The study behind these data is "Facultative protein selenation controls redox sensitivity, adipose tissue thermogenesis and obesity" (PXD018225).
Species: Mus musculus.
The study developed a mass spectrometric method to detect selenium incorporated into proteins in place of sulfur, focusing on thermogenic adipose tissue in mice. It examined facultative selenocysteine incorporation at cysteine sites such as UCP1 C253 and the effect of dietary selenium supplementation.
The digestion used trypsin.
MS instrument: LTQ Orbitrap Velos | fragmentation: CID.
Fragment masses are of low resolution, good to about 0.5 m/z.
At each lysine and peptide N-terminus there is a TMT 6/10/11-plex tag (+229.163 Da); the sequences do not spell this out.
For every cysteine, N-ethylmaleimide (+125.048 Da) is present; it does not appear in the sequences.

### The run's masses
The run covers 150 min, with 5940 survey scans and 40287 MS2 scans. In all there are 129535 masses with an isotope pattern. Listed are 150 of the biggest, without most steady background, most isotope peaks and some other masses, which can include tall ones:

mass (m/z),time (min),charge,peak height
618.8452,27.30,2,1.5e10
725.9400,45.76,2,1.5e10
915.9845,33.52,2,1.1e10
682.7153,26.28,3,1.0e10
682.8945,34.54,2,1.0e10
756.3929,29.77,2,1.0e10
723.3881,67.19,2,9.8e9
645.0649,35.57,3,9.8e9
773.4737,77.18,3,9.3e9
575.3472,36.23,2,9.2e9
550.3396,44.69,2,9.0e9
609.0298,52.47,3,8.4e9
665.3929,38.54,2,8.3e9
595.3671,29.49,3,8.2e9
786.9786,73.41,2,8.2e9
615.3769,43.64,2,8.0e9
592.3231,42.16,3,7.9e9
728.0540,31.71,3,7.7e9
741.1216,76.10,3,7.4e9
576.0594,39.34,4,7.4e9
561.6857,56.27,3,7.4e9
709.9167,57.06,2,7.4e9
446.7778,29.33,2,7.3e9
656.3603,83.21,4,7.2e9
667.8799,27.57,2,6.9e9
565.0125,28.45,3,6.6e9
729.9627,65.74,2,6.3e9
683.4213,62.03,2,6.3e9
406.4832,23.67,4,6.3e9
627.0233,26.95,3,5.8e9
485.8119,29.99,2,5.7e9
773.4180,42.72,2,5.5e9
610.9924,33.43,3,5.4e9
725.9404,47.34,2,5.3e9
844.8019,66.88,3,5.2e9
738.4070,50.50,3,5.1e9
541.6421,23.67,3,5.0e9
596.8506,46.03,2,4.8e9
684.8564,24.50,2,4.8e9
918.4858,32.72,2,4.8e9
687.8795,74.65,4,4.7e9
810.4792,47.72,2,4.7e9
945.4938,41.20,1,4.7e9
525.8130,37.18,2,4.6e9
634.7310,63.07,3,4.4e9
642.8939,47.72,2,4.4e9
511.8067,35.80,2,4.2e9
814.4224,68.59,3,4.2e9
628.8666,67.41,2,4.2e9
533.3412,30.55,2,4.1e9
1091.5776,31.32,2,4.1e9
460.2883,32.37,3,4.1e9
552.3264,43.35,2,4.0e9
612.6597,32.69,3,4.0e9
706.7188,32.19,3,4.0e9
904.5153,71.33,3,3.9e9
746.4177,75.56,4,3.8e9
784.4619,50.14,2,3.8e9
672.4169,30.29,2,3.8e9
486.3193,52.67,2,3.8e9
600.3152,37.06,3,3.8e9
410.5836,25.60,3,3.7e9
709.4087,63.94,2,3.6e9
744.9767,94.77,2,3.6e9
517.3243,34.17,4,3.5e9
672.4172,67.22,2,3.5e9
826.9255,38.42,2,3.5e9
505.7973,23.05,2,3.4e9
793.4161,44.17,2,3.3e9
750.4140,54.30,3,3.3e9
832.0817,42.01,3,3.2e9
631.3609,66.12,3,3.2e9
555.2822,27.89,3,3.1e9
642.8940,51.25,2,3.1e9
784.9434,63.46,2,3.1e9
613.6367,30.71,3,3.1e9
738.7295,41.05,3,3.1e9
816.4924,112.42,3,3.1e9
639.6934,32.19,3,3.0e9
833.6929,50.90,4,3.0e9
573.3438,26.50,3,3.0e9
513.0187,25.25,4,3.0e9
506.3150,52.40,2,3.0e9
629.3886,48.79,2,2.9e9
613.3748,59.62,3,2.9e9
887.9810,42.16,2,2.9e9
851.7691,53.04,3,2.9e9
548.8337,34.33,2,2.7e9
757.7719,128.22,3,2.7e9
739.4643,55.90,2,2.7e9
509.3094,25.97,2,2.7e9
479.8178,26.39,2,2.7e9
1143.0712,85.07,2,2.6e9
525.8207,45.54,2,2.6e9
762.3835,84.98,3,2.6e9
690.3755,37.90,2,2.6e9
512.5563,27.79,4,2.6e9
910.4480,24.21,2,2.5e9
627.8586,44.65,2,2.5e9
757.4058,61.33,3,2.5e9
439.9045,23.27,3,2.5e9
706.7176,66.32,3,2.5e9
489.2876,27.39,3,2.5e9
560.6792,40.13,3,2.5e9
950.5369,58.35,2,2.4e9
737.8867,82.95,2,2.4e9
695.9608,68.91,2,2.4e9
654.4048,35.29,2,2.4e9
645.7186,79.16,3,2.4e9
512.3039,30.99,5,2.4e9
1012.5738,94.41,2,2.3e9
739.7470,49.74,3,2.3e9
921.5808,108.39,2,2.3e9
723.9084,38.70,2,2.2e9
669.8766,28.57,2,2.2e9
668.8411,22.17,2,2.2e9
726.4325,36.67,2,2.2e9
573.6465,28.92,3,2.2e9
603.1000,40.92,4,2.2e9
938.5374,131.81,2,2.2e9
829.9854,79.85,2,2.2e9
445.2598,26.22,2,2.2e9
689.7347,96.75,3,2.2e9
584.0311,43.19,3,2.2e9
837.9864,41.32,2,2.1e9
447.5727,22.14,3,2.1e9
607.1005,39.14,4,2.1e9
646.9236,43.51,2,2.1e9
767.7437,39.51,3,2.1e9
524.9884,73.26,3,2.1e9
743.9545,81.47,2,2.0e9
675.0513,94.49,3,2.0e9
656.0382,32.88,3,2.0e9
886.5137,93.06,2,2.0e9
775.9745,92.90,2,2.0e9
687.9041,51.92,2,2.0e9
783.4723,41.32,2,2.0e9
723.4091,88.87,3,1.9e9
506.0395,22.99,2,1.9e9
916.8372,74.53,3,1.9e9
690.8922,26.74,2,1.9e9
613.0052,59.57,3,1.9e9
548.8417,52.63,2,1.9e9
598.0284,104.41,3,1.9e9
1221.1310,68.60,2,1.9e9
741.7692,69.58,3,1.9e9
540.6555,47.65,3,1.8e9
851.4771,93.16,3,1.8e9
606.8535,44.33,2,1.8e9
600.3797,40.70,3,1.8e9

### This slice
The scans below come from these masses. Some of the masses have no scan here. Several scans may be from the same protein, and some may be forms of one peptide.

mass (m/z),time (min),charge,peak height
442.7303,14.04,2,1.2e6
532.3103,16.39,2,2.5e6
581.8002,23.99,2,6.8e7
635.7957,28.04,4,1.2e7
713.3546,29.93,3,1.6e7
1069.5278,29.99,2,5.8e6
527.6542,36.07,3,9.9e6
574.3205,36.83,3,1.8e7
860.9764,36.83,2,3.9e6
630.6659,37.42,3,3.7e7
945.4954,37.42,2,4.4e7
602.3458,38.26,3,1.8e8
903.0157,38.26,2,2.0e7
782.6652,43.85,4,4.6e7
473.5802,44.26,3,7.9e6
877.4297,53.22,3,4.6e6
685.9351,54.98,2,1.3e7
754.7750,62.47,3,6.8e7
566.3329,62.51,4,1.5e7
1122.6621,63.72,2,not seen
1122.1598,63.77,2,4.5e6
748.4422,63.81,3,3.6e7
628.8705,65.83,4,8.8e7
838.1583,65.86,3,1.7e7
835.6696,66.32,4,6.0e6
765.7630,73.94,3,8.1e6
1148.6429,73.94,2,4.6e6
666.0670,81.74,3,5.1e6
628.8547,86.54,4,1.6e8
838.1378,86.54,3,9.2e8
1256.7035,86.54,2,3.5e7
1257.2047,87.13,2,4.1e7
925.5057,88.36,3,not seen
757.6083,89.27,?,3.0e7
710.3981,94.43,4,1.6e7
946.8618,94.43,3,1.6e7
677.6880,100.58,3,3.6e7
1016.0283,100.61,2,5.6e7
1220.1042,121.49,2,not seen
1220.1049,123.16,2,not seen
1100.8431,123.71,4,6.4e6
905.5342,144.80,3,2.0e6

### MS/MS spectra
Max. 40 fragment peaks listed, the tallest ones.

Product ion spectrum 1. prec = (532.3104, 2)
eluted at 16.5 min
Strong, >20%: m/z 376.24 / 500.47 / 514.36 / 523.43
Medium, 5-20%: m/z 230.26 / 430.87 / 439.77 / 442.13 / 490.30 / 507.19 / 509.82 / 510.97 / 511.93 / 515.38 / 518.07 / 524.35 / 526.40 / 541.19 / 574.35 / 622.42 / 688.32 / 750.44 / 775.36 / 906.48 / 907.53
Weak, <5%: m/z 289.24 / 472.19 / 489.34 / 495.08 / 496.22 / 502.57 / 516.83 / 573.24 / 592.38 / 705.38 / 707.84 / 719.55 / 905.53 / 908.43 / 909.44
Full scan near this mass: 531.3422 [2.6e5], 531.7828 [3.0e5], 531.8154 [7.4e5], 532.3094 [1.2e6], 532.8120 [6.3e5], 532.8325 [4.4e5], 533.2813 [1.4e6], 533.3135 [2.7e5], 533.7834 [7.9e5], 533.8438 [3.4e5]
Possible identities:
  LTPFSNR: 0.70
  none of these: 0.30
From: Cation channel sperm-associated auxiliary subunit beta (Catsperb, A2RTF1), if the peptide is right
Identified fragments: 289.24 (y2) | 376.24 (y3) | 523.43 (parent-H2O 2+) | 541.19 (b3) | 688.32 (b4) | 775.36 (b5)

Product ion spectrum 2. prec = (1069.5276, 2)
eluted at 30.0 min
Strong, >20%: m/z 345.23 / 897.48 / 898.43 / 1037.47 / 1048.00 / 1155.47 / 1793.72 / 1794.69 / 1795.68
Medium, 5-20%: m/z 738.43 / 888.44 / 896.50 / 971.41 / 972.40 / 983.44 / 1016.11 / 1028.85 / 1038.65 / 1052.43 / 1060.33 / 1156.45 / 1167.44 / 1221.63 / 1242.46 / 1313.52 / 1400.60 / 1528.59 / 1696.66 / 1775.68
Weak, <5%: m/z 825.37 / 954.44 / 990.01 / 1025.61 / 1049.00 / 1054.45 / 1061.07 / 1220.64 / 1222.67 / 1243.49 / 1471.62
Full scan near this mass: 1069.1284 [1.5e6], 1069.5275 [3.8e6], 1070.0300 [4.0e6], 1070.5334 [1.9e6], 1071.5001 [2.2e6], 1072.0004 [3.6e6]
Possible identities:
  DPPAGASASPSPPLSSCSR: 0.99
From: Polycystin-2 (Pkd2, O35245)
Identified fragments: 345.23 (b1) | 738.43 (b6) | 825.37 (b7) | 888.44 (y18-H2O 2+) | 896.50 (b8) | 897.48 (y18 2+) | 954.44 (y8-NH3) | 971.41 (y8) | 972.40 (y8 13C) | 983.44 (b9) | 1052.43 (a10) | 1060.33 (parent-H2O 2+) | 1155.47 (y10) | 1156.45 (y10 13C) | 1167.44 (b11) | 1242.46 (y11) | 1243.49 (y11 13C) | 1313.52 (y12) | 1400.60 (y13) | 1471.62 (y14) | 1528.59 (y15) | 1696.66 (y17) | 1775.68 (y18-H2O) | 1793.72 (y18) | 1794.69 (y18 13C)

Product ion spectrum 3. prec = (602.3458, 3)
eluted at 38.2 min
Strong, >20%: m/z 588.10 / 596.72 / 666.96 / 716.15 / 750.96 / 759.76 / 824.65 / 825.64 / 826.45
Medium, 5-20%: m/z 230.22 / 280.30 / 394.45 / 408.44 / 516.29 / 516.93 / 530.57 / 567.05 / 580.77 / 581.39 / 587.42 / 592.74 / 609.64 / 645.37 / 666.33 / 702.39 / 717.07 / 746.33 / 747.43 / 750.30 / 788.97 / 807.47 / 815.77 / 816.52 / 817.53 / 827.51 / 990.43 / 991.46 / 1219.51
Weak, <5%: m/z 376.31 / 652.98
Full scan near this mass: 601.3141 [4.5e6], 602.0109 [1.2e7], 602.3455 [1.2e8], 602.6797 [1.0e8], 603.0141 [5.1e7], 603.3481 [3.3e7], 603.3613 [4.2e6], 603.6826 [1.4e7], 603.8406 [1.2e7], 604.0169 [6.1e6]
Possible identities:
  KCPFTGNVSIR: 0.99
From: Small ribosomal subunit protein uS17 (Rps11, P62281)
Identified fragments: 408.44 (b2 2+) | 530.57 (b4 2+) | 580.77 (b5 2+) | 587.42 (b1) | 588.10 (y5) | 645.37 (y6) | 666.33 (b7 2+) | 716.15 (b8 2+) | 746.33 (y7) | 747.43 (y7 13C) | 750.30 (b9-H2O 2+) | 759.76 (b9 2+) | 815.77 (b10 2+) | 990.43 (y9)

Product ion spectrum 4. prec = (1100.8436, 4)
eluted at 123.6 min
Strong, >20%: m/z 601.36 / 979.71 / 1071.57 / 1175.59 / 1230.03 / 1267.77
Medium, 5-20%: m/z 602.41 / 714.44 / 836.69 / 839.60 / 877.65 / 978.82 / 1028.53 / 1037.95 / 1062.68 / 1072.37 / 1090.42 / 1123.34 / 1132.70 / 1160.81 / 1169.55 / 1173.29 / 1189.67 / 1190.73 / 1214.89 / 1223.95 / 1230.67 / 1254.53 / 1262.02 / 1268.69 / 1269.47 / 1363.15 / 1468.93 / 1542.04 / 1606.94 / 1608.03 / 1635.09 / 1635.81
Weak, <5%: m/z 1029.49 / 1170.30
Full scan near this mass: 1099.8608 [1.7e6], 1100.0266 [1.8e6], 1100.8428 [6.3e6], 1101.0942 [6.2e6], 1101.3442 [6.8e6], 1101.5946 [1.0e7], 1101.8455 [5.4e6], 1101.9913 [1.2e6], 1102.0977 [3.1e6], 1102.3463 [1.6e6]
Possible identities:
  ALLDFEDKNGDKVMAGDEWLFEGPGTYIPQK: 0.90
From: Major vault protein (Mvp, Q9EQK5)
Identified fragments: 601.36 (y3) | 602.41 (y3 13C) | 714.44 (y4) | 836.69 (b17 3+) | 877.65 (y5) | 978.82 (y6) | 1028.53 (b21 3+) | 1071.57 (b22 3+) | 1090.42 (b23 3+) | 1123.34 (y24 3+) | 1132.70 (y8) | 1189.67 (y9) | 1230.03 (b27 3+) | 1254.53 (b17 2+) | 1267.77 (b28 3+) | 1363.15 (y20 2+) | 1542.04 (b21 2+) | 1635.09 (b23 2+)

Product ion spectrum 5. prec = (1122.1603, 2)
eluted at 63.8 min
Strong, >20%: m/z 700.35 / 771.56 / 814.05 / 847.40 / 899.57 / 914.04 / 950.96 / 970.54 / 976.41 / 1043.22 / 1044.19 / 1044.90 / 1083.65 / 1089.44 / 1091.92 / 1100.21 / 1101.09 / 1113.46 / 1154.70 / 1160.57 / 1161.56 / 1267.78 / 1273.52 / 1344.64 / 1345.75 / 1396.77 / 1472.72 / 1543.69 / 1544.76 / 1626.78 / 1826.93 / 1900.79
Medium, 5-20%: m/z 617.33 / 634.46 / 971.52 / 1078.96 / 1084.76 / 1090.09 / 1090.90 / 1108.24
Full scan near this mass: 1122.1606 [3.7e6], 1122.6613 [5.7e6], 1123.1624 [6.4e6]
Possible identities:
  LKAQALAIETEAELER: 0.99
From: Major vault protein (Mvp, Q9EQK5)
Identified fragments: 617.33 (y5) | 634.46 (b8 2+) | 700.35 (b2) | 771.56 (b3) | 814.05 (b11 2+) | 847.40 (y7) | 899.57 (b4) | 914.04 (b13 2+) | 950.96 (y15 2+) | 970.54 (b5) | 971.52 (b5 13C) | 976.41 (y8) | 1083.65 (b6) | 1084.76 (b6 13C) | 1089.44 (y9) | 1113.46 (parent-H2O 2+) | 1154.70 (b7) | 1160.57 (y10) | 1161.56 (y10 13C) | 1267.78 (b8) | 1273.52 (y11) | 1344.64 (y12) | 1345.75 (y12 13C) | 1396.77 (b9) | 1472.72 (y13) | 1543.69 (y14) | 1544.76 (y14 13C) | 1626.78 (b11) | 1826.93 (b13) | 1900.79 (y15)

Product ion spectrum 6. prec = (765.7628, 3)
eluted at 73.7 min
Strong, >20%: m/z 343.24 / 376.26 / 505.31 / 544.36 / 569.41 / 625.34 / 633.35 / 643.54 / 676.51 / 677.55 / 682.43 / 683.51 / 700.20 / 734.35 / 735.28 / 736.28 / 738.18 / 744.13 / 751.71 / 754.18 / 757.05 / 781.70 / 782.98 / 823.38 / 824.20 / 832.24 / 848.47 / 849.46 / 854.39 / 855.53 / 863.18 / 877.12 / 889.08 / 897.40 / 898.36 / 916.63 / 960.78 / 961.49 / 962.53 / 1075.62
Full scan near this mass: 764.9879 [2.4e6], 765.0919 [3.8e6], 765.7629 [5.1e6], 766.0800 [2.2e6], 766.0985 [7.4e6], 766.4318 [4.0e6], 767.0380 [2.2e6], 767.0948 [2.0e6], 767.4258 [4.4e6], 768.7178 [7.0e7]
Possible identities:
  LPGQPTIEGYLYTQEK: 0.90
From: Oligophrenin-1 (Ophn1, Q99J31)
Identified fragments: 343.24 (b1) | 376.26 (y1) | 505.31 (y2) | 625.34 (b4) | 633.35 (y3) | 643.54 (b10 2+) | 700.20 (b11 2+) | 734.35 (y4) | 735.28 (y4 13C) | 781.70 (b12 2+) | 823.38 (b6) | 832.24 (b13 2+) | 897.40 (y5) | 898.36 (y5 13C) | 960.78 (b15 2+)

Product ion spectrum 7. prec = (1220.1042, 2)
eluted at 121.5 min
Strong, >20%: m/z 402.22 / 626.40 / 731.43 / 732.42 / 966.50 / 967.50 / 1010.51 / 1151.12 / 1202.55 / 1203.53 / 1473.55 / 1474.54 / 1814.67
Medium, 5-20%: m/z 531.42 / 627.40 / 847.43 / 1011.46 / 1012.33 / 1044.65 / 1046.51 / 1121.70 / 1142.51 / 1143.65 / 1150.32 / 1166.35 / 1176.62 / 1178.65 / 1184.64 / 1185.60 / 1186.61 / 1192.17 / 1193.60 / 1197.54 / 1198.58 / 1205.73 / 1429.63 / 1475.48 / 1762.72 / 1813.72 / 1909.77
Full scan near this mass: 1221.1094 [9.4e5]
Possible identities:
  MAVFGFEMSEDAGPDGALLPR: 0.90
From: Major vault protein (Mvp, Q9EQK5)
Identified fragments: 531.42 (b3) | 626.40 (y6) | 627.40 (y6 13C) | 966.50 (y10) | 967.50 (y10 13C) | 1011.46 (b7) | 1012.33 (b7 13C) | 1142.51 (b8) | 1193.60 (y12-NH3) | 1473.55 (b11) | 1813.72 (b15)

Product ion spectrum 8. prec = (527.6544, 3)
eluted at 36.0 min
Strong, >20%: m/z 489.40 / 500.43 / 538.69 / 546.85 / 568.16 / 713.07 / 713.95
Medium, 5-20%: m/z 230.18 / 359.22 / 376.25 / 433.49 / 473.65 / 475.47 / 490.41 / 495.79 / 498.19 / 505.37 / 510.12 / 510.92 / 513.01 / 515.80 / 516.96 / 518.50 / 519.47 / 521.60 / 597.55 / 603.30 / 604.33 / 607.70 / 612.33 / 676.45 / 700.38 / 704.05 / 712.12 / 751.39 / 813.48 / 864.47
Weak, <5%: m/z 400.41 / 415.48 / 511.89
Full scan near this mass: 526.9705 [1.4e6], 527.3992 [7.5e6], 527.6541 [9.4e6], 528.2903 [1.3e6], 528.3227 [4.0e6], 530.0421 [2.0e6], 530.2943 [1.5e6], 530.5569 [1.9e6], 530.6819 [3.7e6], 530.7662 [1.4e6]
Possible identities:
  TRTELFDLK: 0.99
From: Homeobox protein cut-like 1 (Cux1, P53564)
Identified fragments: 359.22 (b4 2+ or y1-NH3) | 376.25 (y1) | 489.40 (y2 or b6 2+) | 521.60 (parent-H2O 3+) | 546.85 (b7 2+) | 603.30 (b8 2+) | 604.33 (y3) | 700.38 (b4-NH3) | 751.39 (y4) | 813.48 (b5-NH3) | 864.47 (y5)

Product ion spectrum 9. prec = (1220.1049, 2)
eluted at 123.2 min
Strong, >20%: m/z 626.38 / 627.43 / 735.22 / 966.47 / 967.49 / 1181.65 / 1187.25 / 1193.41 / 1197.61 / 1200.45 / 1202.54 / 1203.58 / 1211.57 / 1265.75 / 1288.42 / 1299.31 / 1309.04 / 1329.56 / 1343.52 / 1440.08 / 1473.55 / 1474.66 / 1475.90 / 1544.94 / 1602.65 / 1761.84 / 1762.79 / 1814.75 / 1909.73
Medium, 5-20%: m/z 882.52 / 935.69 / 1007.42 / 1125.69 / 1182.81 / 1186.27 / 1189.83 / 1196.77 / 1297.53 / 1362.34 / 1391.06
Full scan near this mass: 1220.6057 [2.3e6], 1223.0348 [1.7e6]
Same precursor as scan 7, but 2 min later. The peaks in common include scan 7's b11, y6 and y10.
Possible identities:
  MAVFGFEMSEDAGPDGALLPR: 0.90
From: Major vault protein (Mvp, Q9EQK5)
Identified fragments: 626.38 (y6) | 627.43 (y6 13C) | 735.22 (b5) | 882.52 (b6) | 966.47 (y10) | 967.49 (y10 13C) | 1193.41 (y12-NH3) | 1297.53 (y13) | 1473.55 (b11) | 1761.84 (y17) | 1762.79 (y17 13C)

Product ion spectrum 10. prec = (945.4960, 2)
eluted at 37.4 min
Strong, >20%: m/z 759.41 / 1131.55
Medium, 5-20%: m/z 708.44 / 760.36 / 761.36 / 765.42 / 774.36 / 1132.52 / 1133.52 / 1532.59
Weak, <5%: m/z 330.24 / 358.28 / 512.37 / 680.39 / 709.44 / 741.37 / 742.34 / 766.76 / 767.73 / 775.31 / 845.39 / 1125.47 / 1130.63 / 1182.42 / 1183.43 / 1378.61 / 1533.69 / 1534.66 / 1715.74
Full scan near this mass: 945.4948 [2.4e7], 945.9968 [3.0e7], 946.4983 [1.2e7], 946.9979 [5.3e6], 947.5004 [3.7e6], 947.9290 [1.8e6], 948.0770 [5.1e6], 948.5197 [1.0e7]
Possible identities:
  GAPGPVGPPGDPGLMGER: 0.90
From: Collagen alpha-1(VI) chain (Col6a1, Q04857)
Identified fragments: 330.24 (a2) | 358.28 (b2) | 680.39 (a6) | 708.44 (b6) | 709.44 (b6 13C) | 759.41 (y7) | 760.36 (y7 13C) | 765.42 (b7) | 766.76 (y16 2+) | 1125.47 (y11) | 1131.55 (b11) | 1132.52 (b11 13C) | 1182.42 (y12) | 1183.43 (y12 13C) | 1532.59 (y16) | 1533.69 (y16 13C) | 1715.74 (b17)

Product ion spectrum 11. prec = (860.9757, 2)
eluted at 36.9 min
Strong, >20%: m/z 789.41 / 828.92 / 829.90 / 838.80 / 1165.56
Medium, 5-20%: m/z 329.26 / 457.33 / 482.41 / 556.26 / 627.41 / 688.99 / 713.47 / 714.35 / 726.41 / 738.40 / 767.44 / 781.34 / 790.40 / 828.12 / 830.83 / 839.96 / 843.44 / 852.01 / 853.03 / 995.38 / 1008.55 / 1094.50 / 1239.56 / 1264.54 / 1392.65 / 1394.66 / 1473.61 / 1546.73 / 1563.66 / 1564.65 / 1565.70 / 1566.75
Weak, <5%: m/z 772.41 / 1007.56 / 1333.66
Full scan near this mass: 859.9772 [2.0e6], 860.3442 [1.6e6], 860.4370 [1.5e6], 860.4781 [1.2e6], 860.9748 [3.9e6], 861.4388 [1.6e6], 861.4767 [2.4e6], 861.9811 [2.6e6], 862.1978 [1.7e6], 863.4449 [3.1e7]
Possible identities:
  VQVAVCGVEHVAR: 0.99
From: Protein FAM185A (Fam185a, Q7TPD2)
Identified fragments: 329.26 (b1) | 457.33 (b2) | 482.41 (y4) | 556.26 (b3) | 627.41 (b4) | 688.99 (b10 2+) | 726.41 (b5) | 738.40 (b11 2+) | 767.44 (y7) | 852.01 (parent-H2O 2+) | 995.38 (y8) | 1094.50 (y9) | 1165.56 (y10) | 1239.56 (b9) | 1264.54 (y11) | 1392.65 (y12) | 1546.73 (b12)

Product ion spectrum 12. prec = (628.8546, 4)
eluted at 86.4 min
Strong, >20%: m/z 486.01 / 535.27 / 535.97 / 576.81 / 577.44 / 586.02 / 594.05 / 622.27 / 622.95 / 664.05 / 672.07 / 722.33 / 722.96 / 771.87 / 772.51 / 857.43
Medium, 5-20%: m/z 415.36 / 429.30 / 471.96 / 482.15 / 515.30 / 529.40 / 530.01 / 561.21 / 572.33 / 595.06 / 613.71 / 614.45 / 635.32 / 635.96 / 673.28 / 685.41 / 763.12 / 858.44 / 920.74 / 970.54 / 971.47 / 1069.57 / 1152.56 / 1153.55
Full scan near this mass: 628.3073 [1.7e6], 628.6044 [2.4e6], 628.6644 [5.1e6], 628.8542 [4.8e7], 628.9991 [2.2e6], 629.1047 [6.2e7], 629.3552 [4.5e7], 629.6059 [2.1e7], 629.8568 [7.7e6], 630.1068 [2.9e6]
Possible identities:
  DVQIGDIVTVGECRPLSK: 0.99
From: Small ribosomal subunit protein uS17 (Rps11, P62281)
Identified fragments: 415.36 (y5 2+) | 429.30 (b6 2+) | 482.15 (y10 3+) | 515.30 (y11 3+) | 529.40 (y6 2+) | 572.33 (b3) | 576.81 (b9-H2O 2+) | 586.02 (b9 2+) | 594.05 (y7 2+) | 622.27 (y8 2+) | 635.32 (b10 2+) | 664.05 (b11 2+) | 672.07 (y9 2+) | 685.41 (b4) | 722.33 (y10 2+) | 763.12 (y11-H2O 2+) | 771.87 (y11 2+) | 857.43 (b6) | 858.44 (b6 13C) | 920.74 (b14 2+) | 970.54 (b7) | 971.47 (b7 13C) | 1069.57 (b8) | 1152.56 (b9-H2O) | 1153.55 (b9-H2O 13C)

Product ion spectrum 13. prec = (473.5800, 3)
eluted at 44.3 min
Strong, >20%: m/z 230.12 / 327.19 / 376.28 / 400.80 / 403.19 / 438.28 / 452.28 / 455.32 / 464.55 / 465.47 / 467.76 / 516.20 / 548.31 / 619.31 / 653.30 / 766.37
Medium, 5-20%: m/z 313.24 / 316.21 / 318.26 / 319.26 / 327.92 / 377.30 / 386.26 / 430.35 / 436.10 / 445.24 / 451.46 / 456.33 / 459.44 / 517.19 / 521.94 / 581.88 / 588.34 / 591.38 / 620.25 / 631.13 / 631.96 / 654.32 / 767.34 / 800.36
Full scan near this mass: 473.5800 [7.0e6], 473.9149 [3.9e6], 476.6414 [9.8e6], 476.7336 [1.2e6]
Possible identities:
  FGNAFHLCR: 0.99
From: Pre-mRNA-processing-splicing factor 8 (Prpf8, Q99PV0)
Identified fragments: 318.26 (y4-H2O 2+) | 327.19 (y4 2+) | 400.80 (y5 2+) | 403.19 (y2) | 436.10 (y6 2+) | 452.28 (b6 2+) | 467.76 (parent-H2O 3+) | 516.20 (y3) | 517.19 (y3 13C) | 521.94 (y8 2+) | 548.31 (b3) | 619.31 (b4) | 620.25 (b4 13C) | 653.30 (y4) | 654.32 (y4 13C) | 766.37 (b5) | 767.34 (b5 13C) | 800.36 (y5)

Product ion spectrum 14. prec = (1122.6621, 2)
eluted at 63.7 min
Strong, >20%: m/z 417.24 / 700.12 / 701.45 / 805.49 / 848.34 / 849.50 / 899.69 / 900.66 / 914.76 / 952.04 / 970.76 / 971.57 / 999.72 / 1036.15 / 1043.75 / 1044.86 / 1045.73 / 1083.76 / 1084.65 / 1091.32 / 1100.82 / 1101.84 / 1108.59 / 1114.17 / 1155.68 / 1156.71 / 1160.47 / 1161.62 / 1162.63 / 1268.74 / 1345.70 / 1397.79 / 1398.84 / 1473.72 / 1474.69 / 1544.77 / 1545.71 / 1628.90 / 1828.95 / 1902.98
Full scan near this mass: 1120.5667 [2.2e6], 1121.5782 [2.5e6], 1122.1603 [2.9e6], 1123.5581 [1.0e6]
Possible identities:
  LKAQ[Deamidated]ALAIETEAELER: 0.70
  none of these: 0.30
From: Major vault protein (Mvp, Q9EQK5), if the peptide is right
Identified fragments: 417.24 (y3) | 805.49 (b11-H2O 2+) | 914.76 (b13 2+) | 971.57 (b5) | 1084.65 (b6) | 1155.68 (b7) | 1156.71 (b7 13C) | 1160.47 (y10) | 1268.74 (b8) | 1397.79 (b9) | 1398.84 (b9 13C) | 1473.72 (y13) | 1544.77 (y14) | 1545.71 (y14 13C)

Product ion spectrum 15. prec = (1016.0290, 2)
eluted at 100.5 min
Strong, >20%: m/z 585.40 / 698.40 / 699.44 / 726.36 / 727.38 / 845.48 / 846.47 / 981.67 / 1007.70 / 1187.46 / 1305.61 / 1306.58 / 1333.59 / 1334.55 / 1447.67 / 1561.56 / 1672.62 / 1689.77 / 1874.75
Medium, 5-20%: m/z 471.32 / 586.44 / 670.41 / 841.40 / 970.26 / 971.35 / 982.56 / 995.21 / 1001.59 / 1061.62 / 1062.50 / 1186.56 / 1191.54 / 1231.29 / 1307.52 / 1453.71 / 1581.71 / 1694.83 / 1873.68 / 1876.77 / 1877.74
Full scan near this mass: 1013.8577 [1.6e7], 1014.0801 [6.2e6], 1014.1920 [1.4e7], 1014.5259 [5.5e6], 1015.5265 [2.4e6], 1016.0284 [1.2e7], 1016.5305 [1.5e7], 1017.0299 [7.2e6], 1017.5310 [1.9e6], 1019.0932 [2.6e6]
Possible identities:
  IQNIFSEEDFQLYR: 0.99
From: 2-oxoglutarate and iron-dependent oxygenase domain-containing protein 3 (Ogfod3, Q9D136)
Identified fragments: 471.32 (b2) | 585.40 (b3) | 670.41 (a4) | 698.40 (b4) | 726.36 (y5) | 841.40 (y6) | 845.48 (b5) | 1061.62 (b7) | 1062.50 (b7 13C) | 1186.56 (y9) | 1305.61 (b9) | 1333.59 (y10)

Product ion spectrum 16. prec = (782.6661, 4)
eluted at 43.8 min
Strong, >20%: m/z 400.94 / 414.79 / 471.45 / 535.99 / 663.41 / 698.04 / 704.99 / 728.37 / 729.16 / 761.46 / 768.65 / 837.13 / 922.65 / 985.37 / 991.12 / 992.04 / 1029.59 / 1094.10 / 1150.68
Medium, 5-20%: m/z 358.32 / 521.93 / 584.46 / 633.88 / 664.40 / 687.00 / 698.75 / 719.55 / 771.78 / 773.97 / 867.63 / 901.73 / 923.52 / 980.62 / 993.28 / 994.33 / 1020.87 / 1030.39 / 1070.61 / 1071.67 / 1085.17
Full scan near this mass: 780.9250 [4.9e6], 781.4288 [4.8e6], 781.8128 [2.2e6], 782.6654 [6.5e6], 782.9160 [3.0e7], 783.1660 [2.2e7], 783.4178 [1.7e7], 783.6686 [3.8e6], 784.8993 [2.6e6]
Possible identities:
  KQLIEPVQYDEQGMAFSTSEGRR: 0.99
From: Small ribosomal subunit protein uS9m (Mrps9, Q9D7N3)
Identified fragments: 358.32 (b2 2+) | 414.79 (b3 2+) | 471.45 (b4 2+) | 535.99 (b5 2+) | 584.46 (b6 2+) | 633.88 (b7 2+) | 687.00 (y18 3+) | 698.04 (b8 2+) | 719.55 (y13-H2O 2+) | 728.37 (y13 2+) | 837.13 (b10 2+) | 867.63 (y15 2+) | 901.73 (b11 2+) | 985.37 (b22 3+ or b13-H2O 2+) | 994.33 (b13 2+) | 1029.59 (y18 2+) | 1070.61 (b5) | 1071.67 (b5 13C) | 1085.17 (y19-H2O 2+) | 1094.10 (y19 2+) | 1150.68 (y20 2+ or b6-NH3)

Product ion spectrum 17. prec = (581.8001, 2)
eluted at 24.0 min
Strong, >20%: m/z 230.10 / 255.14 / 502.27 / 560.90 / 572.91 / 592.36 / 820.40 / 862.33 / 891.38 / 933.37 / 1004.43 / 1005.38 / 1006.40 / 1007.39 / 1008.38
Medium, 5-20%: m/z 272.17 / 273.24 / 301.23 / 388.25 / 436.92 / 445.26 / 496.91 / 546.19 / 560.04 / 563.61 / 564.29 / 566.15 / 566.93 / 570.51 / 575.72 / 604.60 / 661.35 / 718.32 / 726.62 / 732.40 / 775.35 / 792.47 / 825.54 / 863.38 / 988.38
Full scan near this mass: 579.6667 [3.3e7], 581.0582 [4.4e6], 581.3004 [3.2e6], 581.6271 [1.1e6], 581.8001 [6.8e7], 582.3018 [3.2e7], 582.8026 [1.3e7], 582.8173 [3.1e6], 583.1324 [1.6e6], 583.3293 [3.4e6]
Possible identities:
  ASGFCAPR: 0.99
From: Adenylate cyclase type 6 (Adcy6, Q01341)
Identified fragments: 255.14 (y2-NH3) | 272.17 (y2) | 273.24 (a1) | 301.23 (b1) | 388.25 (b2) | 445.26 (b3) | 564.29 (a4) | 572.91 (parent-H2O 2+) | 592.36 (b4) | 718.32 (y5) | 775.35 (y6) | 792.47 (a5) | 820.40 (b5) | 862.33 (y7) | 863.38 (y7 13C) | 891.38 (b6) | 988.38 (b7)

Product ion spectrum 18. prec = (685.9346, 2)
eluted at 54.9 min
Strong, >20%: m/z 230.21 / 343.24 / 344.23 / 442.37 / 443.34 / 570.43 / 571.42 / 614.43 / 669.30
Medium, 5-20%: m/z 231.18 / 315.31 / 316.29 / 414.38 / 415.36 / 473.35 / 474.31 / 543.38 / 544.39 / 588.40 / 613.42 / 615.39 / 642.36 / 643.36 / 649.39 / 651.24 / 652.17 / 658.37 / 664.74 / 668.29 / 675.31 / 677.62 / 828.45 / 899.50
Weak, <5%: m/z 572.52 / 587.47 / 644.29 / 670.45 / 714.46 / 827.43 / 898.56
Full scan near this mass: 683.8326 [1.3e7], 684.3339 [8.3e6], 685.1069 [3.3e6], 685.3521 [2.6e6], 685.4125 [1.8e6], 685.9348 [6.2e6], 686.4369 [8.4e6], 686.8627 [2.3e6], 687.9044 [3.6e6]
Possible identities:
  WINAIAPK: 0.90
From: Protein FAM185A (Fam185a, Q7TPD2)
Identified fragments: 473.35 (y2) | 714.46 (b4) | 827.43 (b5) | 898.56 (b6)

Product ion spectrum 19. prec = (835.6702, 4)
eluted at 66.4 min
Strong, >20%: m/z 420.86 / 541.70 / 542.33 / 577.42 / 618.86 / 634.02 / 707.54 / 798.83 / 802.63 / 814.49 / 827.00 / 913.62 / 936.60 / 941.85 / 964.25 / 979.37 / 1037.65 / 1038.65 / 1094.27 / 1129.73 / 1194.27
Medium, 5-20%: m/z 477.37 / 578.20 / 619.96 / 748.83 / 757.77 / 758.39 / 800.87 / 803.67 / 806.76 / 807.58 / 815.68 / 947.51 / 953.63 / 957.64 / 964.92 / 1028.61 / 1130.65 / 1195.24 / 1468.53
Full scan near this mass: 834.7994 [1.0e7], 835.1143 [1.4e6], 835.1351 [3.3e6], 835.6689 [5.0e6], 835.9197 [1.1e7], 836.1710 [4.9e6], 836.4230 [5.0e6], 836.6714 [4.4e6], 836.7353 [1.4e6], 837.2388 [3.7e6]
Possible identities:
  GHTDAEIEAIFTKYDQDGDQELTER: 0.90
From: Polycystin-2 (Pkd2, O35245)
Identified fragments: 420.86 (b6 2+) | 477.37 (b7 2+) | 541.70 (b8 2+) | 577.42 (b9 2+) | 634.02 (b10 2+) | 707.54 (b11 2+) | 748.83 (b12-H2O 2+) | 757.77 (b12 2+) | 913.62 (y13 2+) | 936.60 (b13 2+) | 941.85 (b21 3+) | 947.51 (y8) | 953.63 (b7) | 964.25 (y14 2+) | 979.37 (b22 3+) | 1028.61 (y15-H2O 2+) | 1037.65 (y15 2+) | 1094.27 (y16 2+) | 1129.73 (y17 2+) | 1194.27 (y18 2+) | 1468.53 (y12 or b22 2+)

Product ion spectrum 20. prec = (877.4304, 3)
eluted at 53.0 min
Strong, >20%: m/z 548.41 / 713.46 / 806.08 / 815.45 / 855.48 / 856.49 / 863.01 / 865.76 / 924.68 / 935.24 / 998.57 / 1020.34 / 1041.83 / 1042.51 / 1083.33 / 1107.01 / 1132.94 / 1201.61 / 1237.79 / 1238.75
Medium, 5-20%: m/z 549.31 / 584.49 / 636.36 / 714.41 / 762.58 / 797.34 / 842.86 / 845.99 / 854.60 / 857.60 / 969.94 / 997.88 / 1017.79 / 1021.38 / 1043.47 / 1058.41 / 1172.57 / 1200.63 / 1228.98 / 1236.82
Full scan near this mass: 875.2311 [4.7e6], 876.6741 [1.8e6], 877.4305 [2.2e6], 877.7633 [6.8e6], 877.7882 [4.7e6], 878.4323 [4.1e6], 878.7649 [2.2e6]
Possible identities:
  QLIEPVQYDEQGM[Oxidation]AFSTSEGR: 0.90
From: Small ribosomal subunit protein uS9m (Mrps9, Q9D7N3)
Identified fragments: 584.49 (b3) | 636.36 (y6) | 713.46 (b4) | 714.41 (b4 13C) | 797.34 (y14 2+) | 815.45 (b12 2+) | 854.60 (y8) | 924.68 (b14 2+) | 1041.83 (b16 2+) | 1058.41 (y10) | 1083.33 (b17-H2O 2+) | 1228.98 (b20 2+)

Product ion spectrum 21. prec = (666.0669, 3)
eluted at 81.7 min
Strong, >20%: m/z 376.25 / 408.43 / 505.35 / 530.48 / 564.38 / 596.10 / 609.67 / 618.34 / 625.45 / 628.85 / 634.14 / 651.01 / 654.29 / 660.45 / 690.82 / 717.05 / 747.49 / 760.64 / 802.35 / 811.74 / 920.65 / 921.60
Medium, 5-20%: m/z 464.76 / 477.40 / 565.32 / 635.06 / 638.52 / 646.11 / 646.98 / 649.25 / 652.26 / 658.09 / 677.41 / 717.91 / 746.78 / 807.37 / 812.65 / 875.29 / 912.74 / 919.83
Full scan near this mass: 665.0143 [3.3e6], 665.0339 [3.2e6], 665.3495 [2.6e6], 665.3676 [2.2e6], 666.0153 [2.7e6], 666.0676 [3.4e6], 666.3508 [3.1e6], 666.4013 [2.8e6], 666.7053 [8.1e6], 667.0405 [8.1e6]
Possible identities:
  LKDIMMEISTK: 0.99
From: Sentrin-specific protease 7 (Senp7, Q8BUH8)
Identified fragments: 376.25 (y1) | 408.43 (b3 2+) | 464.76 (b4 2+) | 477.40 (y2) | 530.48 (b5 2+) | 564.38 (y3) | 565.32 (y3 13C) | 596.10 (b6 2+) | 649.25 (y9 2+) | 677.41 (y4) | 717.05 (b8 2+) | 760.64 (b9 2+)

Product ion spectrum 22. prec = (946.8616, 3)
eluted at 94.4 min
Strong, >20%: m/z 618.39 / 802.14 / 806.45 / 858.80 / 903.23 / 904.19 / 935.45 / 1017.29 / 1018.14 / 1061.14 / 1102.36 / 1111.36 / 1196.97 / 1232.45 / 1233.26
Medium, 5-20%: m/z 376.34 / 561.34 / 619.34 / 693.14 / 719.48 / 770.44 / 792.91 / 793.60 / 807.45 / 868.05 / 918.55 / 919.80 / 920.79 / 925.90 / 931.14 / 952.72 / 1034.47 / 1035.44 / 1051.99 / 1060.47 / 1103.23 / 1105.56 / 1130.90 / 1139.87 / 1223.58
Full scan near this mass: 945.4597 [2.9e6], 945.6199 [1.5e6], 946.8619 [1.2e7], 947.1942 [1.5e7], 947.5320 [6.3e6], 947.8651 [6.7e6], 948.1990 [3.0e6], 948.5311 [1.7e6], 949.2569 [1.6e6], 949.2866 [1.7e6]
Possible identities:
  KELLELEAMSMAVESTGNAK: 0.99
From: Major vault protein (Mvp, Q9EQK5)
Identified fragments: 376.34 (y1) | 561.34 (y3) | 618.39 (y4) | 619.34 (y4 13C) | 693.14 (b8 2+) | 719.48 (y5) | 792.91 (b10-H2O 2+) | 802.14 (b10 2+) | 806.45 (y6) | 807.45 (y6 13C) | 903.23 (b12 2+) | 918.55 (y7-NH3) | 935.45 (y7) | 952.72 (b13 2+) | 1017.29 (b14 2+) | 1034.47 (y8) | 1035.44 (y8 13C) | 1060.47 (b15 2+) | 1102.36 (b16-H2O 2+) | 1105.56 (y9) | 1111.36 (b16 2+) | 1139.87 (b17 2+) | 1196.97 (b18 2+) | 1232.45 (b19 2+)

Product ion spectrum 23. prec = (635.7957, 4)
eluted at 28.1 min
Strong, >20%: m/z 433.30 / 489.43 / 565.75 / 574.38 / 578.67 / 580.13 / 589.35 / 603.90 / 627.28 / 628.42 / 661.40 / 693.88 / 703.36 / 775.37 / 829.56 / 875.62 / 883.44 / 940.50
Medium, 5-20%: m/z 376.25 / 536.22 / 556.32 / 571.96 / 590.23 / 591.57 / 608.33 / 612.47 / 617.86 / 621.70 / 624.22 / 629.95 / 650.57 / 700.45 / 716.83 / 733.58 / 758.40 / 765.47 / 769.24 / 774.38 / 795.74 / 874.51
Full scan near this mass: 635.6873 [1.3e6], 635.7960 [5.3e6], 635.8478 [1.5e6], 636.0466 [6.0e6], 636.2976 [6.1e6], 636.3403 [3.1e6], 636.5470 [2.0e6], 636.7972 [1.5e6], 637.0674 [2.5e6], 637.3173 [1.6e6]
Possible identities:
  NDPYHPDHFNCANCGK: 0.99
From: LIM and senescent cell antigen-like-containing domain protein 1 (Lims1, Q99JW4)
Identified fragments: 376.25 (y1) | 433.30 (y2) | 556.32 (b3) | 565.75 (b11 3+) | 589.35 (b12 3+) | 627.28 (b13 3+) | 661.40 (y3) | 703.36 (b14 3+) | 758.40 (y4-NH3) | 775.37 (y4) | 874.51 (b12-H2O 2+) | 883.44 (b12 2+) | 940.50 (b13 2+)

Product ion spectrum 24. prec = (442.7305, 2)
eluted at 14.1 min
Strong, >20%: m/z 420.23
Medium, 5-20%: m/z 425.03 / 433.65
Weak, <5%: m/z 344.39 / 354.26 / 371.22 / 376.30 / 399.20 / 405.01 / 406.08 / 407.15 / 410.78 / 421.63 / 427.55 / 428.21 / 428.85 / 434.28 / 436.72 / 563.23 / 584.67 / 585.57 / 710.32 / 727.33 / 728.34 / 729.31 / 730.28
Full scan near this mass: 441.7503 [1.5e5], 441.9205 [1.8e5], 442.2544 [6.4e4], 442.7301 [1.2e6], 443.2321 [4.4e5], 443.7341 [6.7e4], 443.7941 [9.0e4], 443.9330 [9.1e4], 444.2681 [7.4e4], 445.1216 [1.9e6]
Possible identities: unassigned

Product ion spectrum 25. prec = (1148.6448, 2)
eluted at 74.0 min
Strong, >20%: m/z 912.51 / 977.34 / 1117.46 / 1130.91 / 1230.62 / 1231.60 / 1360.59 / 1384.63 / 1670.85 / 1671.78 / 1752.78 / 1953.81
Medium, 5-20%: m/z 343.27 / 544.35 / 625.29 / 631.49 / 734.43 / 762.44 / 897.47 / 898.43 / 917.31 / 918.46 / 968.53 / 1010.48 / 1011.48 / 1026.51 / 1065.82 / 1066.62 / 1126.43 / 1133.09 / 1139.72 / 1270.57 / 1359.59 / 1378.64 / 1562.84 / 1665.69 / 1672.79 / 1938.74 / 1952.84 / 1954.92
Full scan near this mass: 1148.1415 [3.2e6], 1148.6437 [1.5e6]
Possible identities:
  LPGQPTIEGYLYTQEK at M+1: 0.90
From: Oligophrenin-1 (Ophn1, Q99J31)
Identified fragments: 343.27 (b1) | 625.29 (b4) | 734.43 (y4) | 897.47 (y5) | 977.34 (y15 2+) | 1010.48 (y6) | 1230.62 (y8) | 1231.60 (y8 13C) | 1359.59 (y9) | 1670.85 (y12) | 1952.84 (y15)

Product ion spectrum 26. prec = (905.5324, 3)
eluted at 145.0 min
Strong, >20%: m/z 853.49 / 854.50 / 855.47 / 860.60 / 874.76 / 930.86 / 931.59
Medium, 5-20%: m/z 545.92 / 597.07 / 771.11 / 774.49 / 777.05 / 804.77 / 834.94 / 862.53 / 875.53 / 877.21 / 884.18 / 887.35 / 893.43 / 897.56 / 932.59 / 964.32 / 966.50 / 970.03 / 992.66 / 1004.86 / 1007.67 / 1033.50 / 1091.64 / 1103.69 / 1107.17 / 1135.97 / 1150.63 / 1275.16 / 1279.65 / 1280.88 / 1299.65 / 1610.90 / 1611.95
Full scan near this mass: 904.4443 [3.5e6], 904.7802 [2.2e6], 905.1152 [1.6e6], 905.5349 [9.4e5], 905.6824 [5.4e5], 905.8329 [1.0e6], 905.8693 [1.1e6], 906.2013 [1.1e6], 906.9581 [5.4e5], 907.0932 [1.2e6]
Possible identities:
  TISQAAYEVSFLAHIPPLGLK at M+1: 0.90
From: Alpha-mannosidase 2 (Man2a1, P27046)
Identified fragments: 597.07 (b9 2+) | 853.49 (y6) | 854.50 (y6 13C) | 874.76 (b14 2+) | 930.86 (b15 2+) | 964.32 (b7) | 966.50 (y7) | 992.66 (y16 2+) | 1103.69 (y8) | 1135.97 (y19 2+) | 1279.65 (b10) | 1610.90 (b13)

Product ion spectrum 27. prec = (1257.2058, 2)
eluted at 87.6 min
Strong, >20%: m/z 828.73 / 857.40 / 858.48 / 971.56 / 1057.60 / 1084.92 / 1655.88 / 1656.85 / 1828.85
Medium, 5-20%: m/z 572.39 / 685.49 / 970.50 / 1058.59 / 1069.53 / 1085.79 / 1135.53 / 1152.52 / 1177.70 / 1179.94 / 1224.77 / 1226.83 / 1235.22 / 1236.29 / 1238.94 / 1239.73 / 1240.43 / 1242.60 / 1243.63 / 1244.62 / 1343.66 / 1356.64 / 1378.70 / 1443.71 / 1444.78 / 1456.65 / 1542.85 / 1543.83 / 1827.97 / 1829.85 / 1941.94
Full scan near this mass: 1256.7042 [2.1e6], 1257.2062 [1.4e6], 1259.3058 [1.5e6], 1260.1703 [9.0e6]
Possible identities:
  DVQIGDIVTVGECRPLSK at M+1: 0.90
From: Small ribosomal subunit protein uS17 (Rps11, P62281)
Identified fragments: 572.39 (b3) | 685.49 (b4) | 828.73 (y12 2+) | 857.40 (b6) | 858.48 (b6 13C) | 970.50 (b7) | 1057.60 (y6) | 1058.59 (y6 13C) | 1069.53 (b8) | 1084.92 (y17 2+) | 1152.52 (b9-H2O) | 1243.63 (y8) | 1244.62 (y8 13C) | 1443.71 (y10) | 1542.85 (y11) | 1655.88 (y12) | 1827.97 (y14)

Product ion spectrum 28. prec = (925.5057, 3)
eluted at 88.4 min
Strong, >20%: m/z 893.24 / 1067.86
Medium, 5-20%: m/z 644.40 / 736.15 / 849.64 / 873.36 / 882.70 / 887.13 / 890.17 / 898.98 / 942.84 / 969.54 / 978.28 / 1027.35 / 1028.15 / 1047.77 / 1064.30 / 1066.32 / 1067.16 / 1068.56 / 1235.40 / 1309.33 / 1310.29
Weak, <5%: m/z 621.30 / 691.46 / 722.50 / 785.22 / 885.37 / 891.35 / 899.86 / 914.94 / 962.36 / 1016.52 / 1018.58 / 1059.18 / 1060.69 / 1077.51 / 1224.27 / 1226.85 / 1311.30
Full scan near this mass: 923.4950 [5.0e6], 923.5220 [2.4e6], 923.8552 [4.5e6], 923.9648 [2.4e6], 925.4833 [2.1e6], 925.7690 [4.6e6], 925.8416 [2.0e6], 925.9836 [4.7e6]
Possible identities:
  VLSDSGKPVEVQVSAVWNDMR: 0.90
From: Alpha-mannosidase 2 (Man2a1, P27046)
Identified fragments: 644.40 (b4) | 736.15 (b10 2+) | 849.64 (b12 2+) | 873.36 (y7-H2O) | 890.17 (b13-H2O 2+) | 898.98 (b13 2+) | 942.84 (b14 2+) | 978.28 (b15 2+ or y8) | 1066.32 (y17 2+) | 1077.51 (y9) | 1235.40 (b19 2+)

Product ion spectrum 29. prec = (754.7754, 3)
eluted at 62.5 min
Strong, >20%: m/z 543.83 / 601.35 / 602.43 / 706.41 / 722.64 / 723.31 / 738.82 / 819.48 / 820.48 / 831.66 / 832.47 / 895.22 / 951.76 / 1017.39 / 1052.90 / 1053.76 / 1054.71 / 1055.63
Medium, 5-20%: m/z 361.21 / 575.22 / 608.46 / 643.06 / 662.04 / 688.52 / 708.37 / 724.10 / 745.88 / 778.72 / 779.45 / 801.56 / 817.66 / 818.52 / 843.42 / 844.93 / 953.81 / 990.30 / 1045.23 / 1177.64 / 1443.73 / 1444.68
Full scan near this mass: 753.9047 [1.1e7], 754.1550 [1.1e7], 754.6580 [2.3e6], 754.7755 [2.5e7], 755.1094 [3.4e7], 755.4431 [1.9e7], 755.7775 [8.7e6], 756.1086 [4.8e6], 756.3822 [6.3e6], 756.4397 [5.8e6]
Possible identities:
  MLTMIPMEQKPGAK: 0.99
From: Oligophrenin-1 (Ophn1, Q99J31)
Identified fragments: 361.21 (b1) | 543.83 (y6 2+) | 575.22 (b3) | 601.35 (y4) | 602.43 (y4 13C) | 608.46 (y7 2+) | 688.52 (b4-H2O) | 706.41 (b4) | 722.64 (y9 2+) | 779.45 (y10 2+) | 801.56 (b5-H2O) | 819.48 (b5) | 820.48 (b5 13C) | 831.66 (b10 2+) | 844.93 (y11 2+) | 895.22 (y12 2+) | 951.76 (y13 2+) | 1443.73 (y9) | 1444.68 (y9 13C)

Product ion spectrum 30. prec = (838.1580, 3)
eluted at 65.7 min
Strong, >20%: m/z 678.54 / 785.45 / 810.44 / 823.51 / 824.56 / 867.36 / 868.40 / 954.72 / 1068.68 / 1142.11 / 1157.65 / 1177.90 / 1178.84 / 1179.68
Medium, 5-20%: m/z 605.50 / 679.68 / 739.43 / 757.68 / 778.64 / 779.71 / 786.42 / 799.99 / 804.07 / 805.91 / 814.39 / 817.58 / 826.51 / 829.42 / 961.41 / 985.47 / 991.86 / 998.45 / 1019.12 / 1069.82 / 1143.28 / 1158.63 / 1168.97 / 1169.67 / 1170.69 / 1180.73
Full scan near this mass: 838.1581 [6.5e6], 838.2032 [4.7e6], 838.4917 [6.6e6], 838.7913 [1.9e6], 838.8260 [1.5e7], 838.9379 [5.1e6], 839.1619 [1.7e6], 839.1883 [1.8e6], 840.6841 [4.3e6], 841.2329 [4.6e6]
Possible identities:
  FVEFDMKPVCKK: 0.99
From: LIM and senescent cell antigen-like-containing domain protein 1 (Lims1, Q99JW4)
Identified fragments: 678.54 (b7 2+) | 823.51 (y7 2+) | 867.36 (b5) | 868.40 (b5 13C) | 954.72 (y9 2+) | 961.41 (y3) | 998.45 (b6) | 1019.12 (y10 2+) | 1068.68 (y11 2+) | 1157.65 (y5) | 1158.63 (y5 13C)

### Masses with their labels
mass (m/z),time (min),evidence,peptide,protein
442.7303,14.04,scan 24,unknown,-
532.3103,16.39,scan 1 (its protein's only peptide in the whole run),LTPFSNR (uncertain),"Catsperb, if the peptide is right (rests on one peptide)"
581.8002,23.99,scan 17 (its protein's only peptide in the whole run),ASGFCAPR,Adcy6 (rests on one peptide)
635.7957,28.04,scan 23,NDPYHPDHFNCANCGK,Lims1
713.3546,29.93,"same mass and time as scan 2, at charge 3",DPPAGASASPSPPLSSCSR,Pkd2
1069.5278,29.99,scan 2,DPPAGASASPSPPLSSCSR,Pkd2
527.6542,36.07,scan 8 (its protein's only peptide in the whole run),TRTELFDLK,Cux1 (rests on one peptide)
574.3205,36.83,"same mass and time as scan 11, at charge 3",VQVAVCGVEHVAR,Fam185a
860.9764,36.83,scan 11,VQVAVCGVEHVAR,Fam185a
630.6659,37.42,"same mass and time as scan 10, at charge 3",GAPGPVGPPGDPGLMGER,Col6a1
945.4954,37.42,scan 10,GAPGPVGPPGDPGLMGER,Col6a1
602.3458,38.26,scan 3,KCPFTGNVSIR,Rps11
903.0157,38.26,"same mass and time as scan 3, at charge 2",KCPFTGNVSIR,Rps11
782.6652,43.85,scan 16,KQLIEPVQYDEQGMAFSTSEGRR,Mrps9
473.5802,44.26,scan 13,FGNAFHLCR,Prpf8
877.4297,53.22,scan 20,QLIEPVQYDEQGM[Oxidation]AFSTSEGR,Mrps9
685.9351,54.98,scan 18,WINAIAPK,Fam185a
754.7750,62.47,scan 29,MLTMIPMEQKPGAK,Ophn1
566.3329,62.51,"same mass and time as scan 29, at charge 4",MLTMIPMEQKPGAK,Ophn1
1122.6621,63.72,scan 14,LKAQ[Deamidated]ALAIETEAELER (uncertain),"Mvp, if the peptide is right"
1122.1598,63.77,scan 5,LKAQALAIETEAELER,Mvp
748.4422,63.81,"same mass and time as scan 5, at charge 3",LKAQALAIETEAELER,Mvp
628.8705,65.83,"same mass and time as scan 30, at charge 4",FVEFDMKPVCKK,Lims1
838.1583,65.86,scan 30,FVEFDMKPVCKK,Lims1
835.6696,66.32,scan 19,GHTDAEIEAIFTKYDQDGDQELTER,Pkd2
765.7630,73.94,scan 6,LPGQPTIEGYLYTQEK,Ophn1
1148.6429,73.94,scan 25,LPGQPTIEGYLYTQEK at M+1,Ophn1
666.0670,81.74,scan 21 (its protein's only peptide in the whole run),LKDIMMEISTK,Senp7 (rests on one peptide)
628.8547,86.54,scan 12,DVQIGDIVTVGECRPLSK,Rps11
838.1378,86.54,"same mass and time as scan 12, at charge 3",DVQIGDIVTVGECRPLSK,Rps11
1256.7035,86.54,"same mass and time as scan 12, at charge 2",DVQIGDIVTVGECRPLSK,Rps11
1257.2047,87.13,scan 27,DVQIGDIVTVGECRPLSK at M+1,Rps11
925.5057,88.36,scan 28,VLSDSGKPVEVQVSAVWNDMR,Man2a1
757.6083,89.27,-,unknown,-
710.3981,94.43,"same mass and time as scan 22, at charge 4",KELLELEAMSMAVESTGNAK,Mvp
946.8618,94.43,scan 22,KELLELEAMSMAVESTGNAK,Mvp
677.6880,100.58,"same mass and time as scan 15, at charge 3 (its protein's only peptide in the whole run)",IQNIFSEEDFQLYR,Ogfod3 (rests on one peptide)
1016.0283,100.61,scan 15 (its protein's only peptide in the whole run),IQNIFSEEDFQLYR,Ogfod3 (rests on one peptide)
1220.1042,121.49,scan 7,MAVFGFEMSEDAGPDGALLPR,Mvp
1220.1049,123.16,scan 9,MAVFGFEMSEDAGPDGALLPR,Mvp
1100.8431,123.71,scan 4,ALLDFEDKNGDKVMAGDEWLFEGPGTYIPQK,Mvp
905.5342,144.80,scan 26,TISQAAYEVSFLAHIPPLGLK at M+1,Man2a1

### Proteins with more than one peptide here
- Scans 2 and 19: 2 peptides of Polycystin-2 (Pkd2, O35245). These scans cover residues 62-80 and 747-771 of its 966 residues.
- Scans 3, 12 and 27: 2 peptides of Small ribosomal subunit protein uS17 (Rps11, P62281). These scans cover residues 59-69 and 119-136 of its 158 residues.
- Scans 4, 5, 7, 9 and 22: 4 peptides of Major vault protein (Mvp, Q9EQK5). These scans cover residues 125-155, 601-621, 704-723 and 746-761 of its 861 residues. Scan 14 may belong here too.
- Scans 6, 25 and 29: 2 peptides of Oligophrenin-1 (Ophn1, Q99J31). These scans cover residues 262-277 and 297-310 of its 802 residues.
- Scans 11 and 18: 2 peptides of Protein FAM185A (Fam185a, Q7TPD2). These scans cover residues 87-99 and 353-360 of its 378 residues.
- Scans 16 and 20: 2 peptides of Small ribosomal subunit protein uS9m (Mrps9, Q9D7N3). These scans cover residues 248-270 of its 390 residues.
- Scans 23 and 30: 2 peptides of LIM and senescent cell antigen-like-containing domain protein 1 (Lims1, Q99JW4). These scans cover residues 151-166 and 291-302 of its 325 residues.
- Scans 26 and 28: 2 peptides of Alpha-mannosidase 2 (Man2a1, P27046). These scans cover residues 675-716 of its 1150 residues.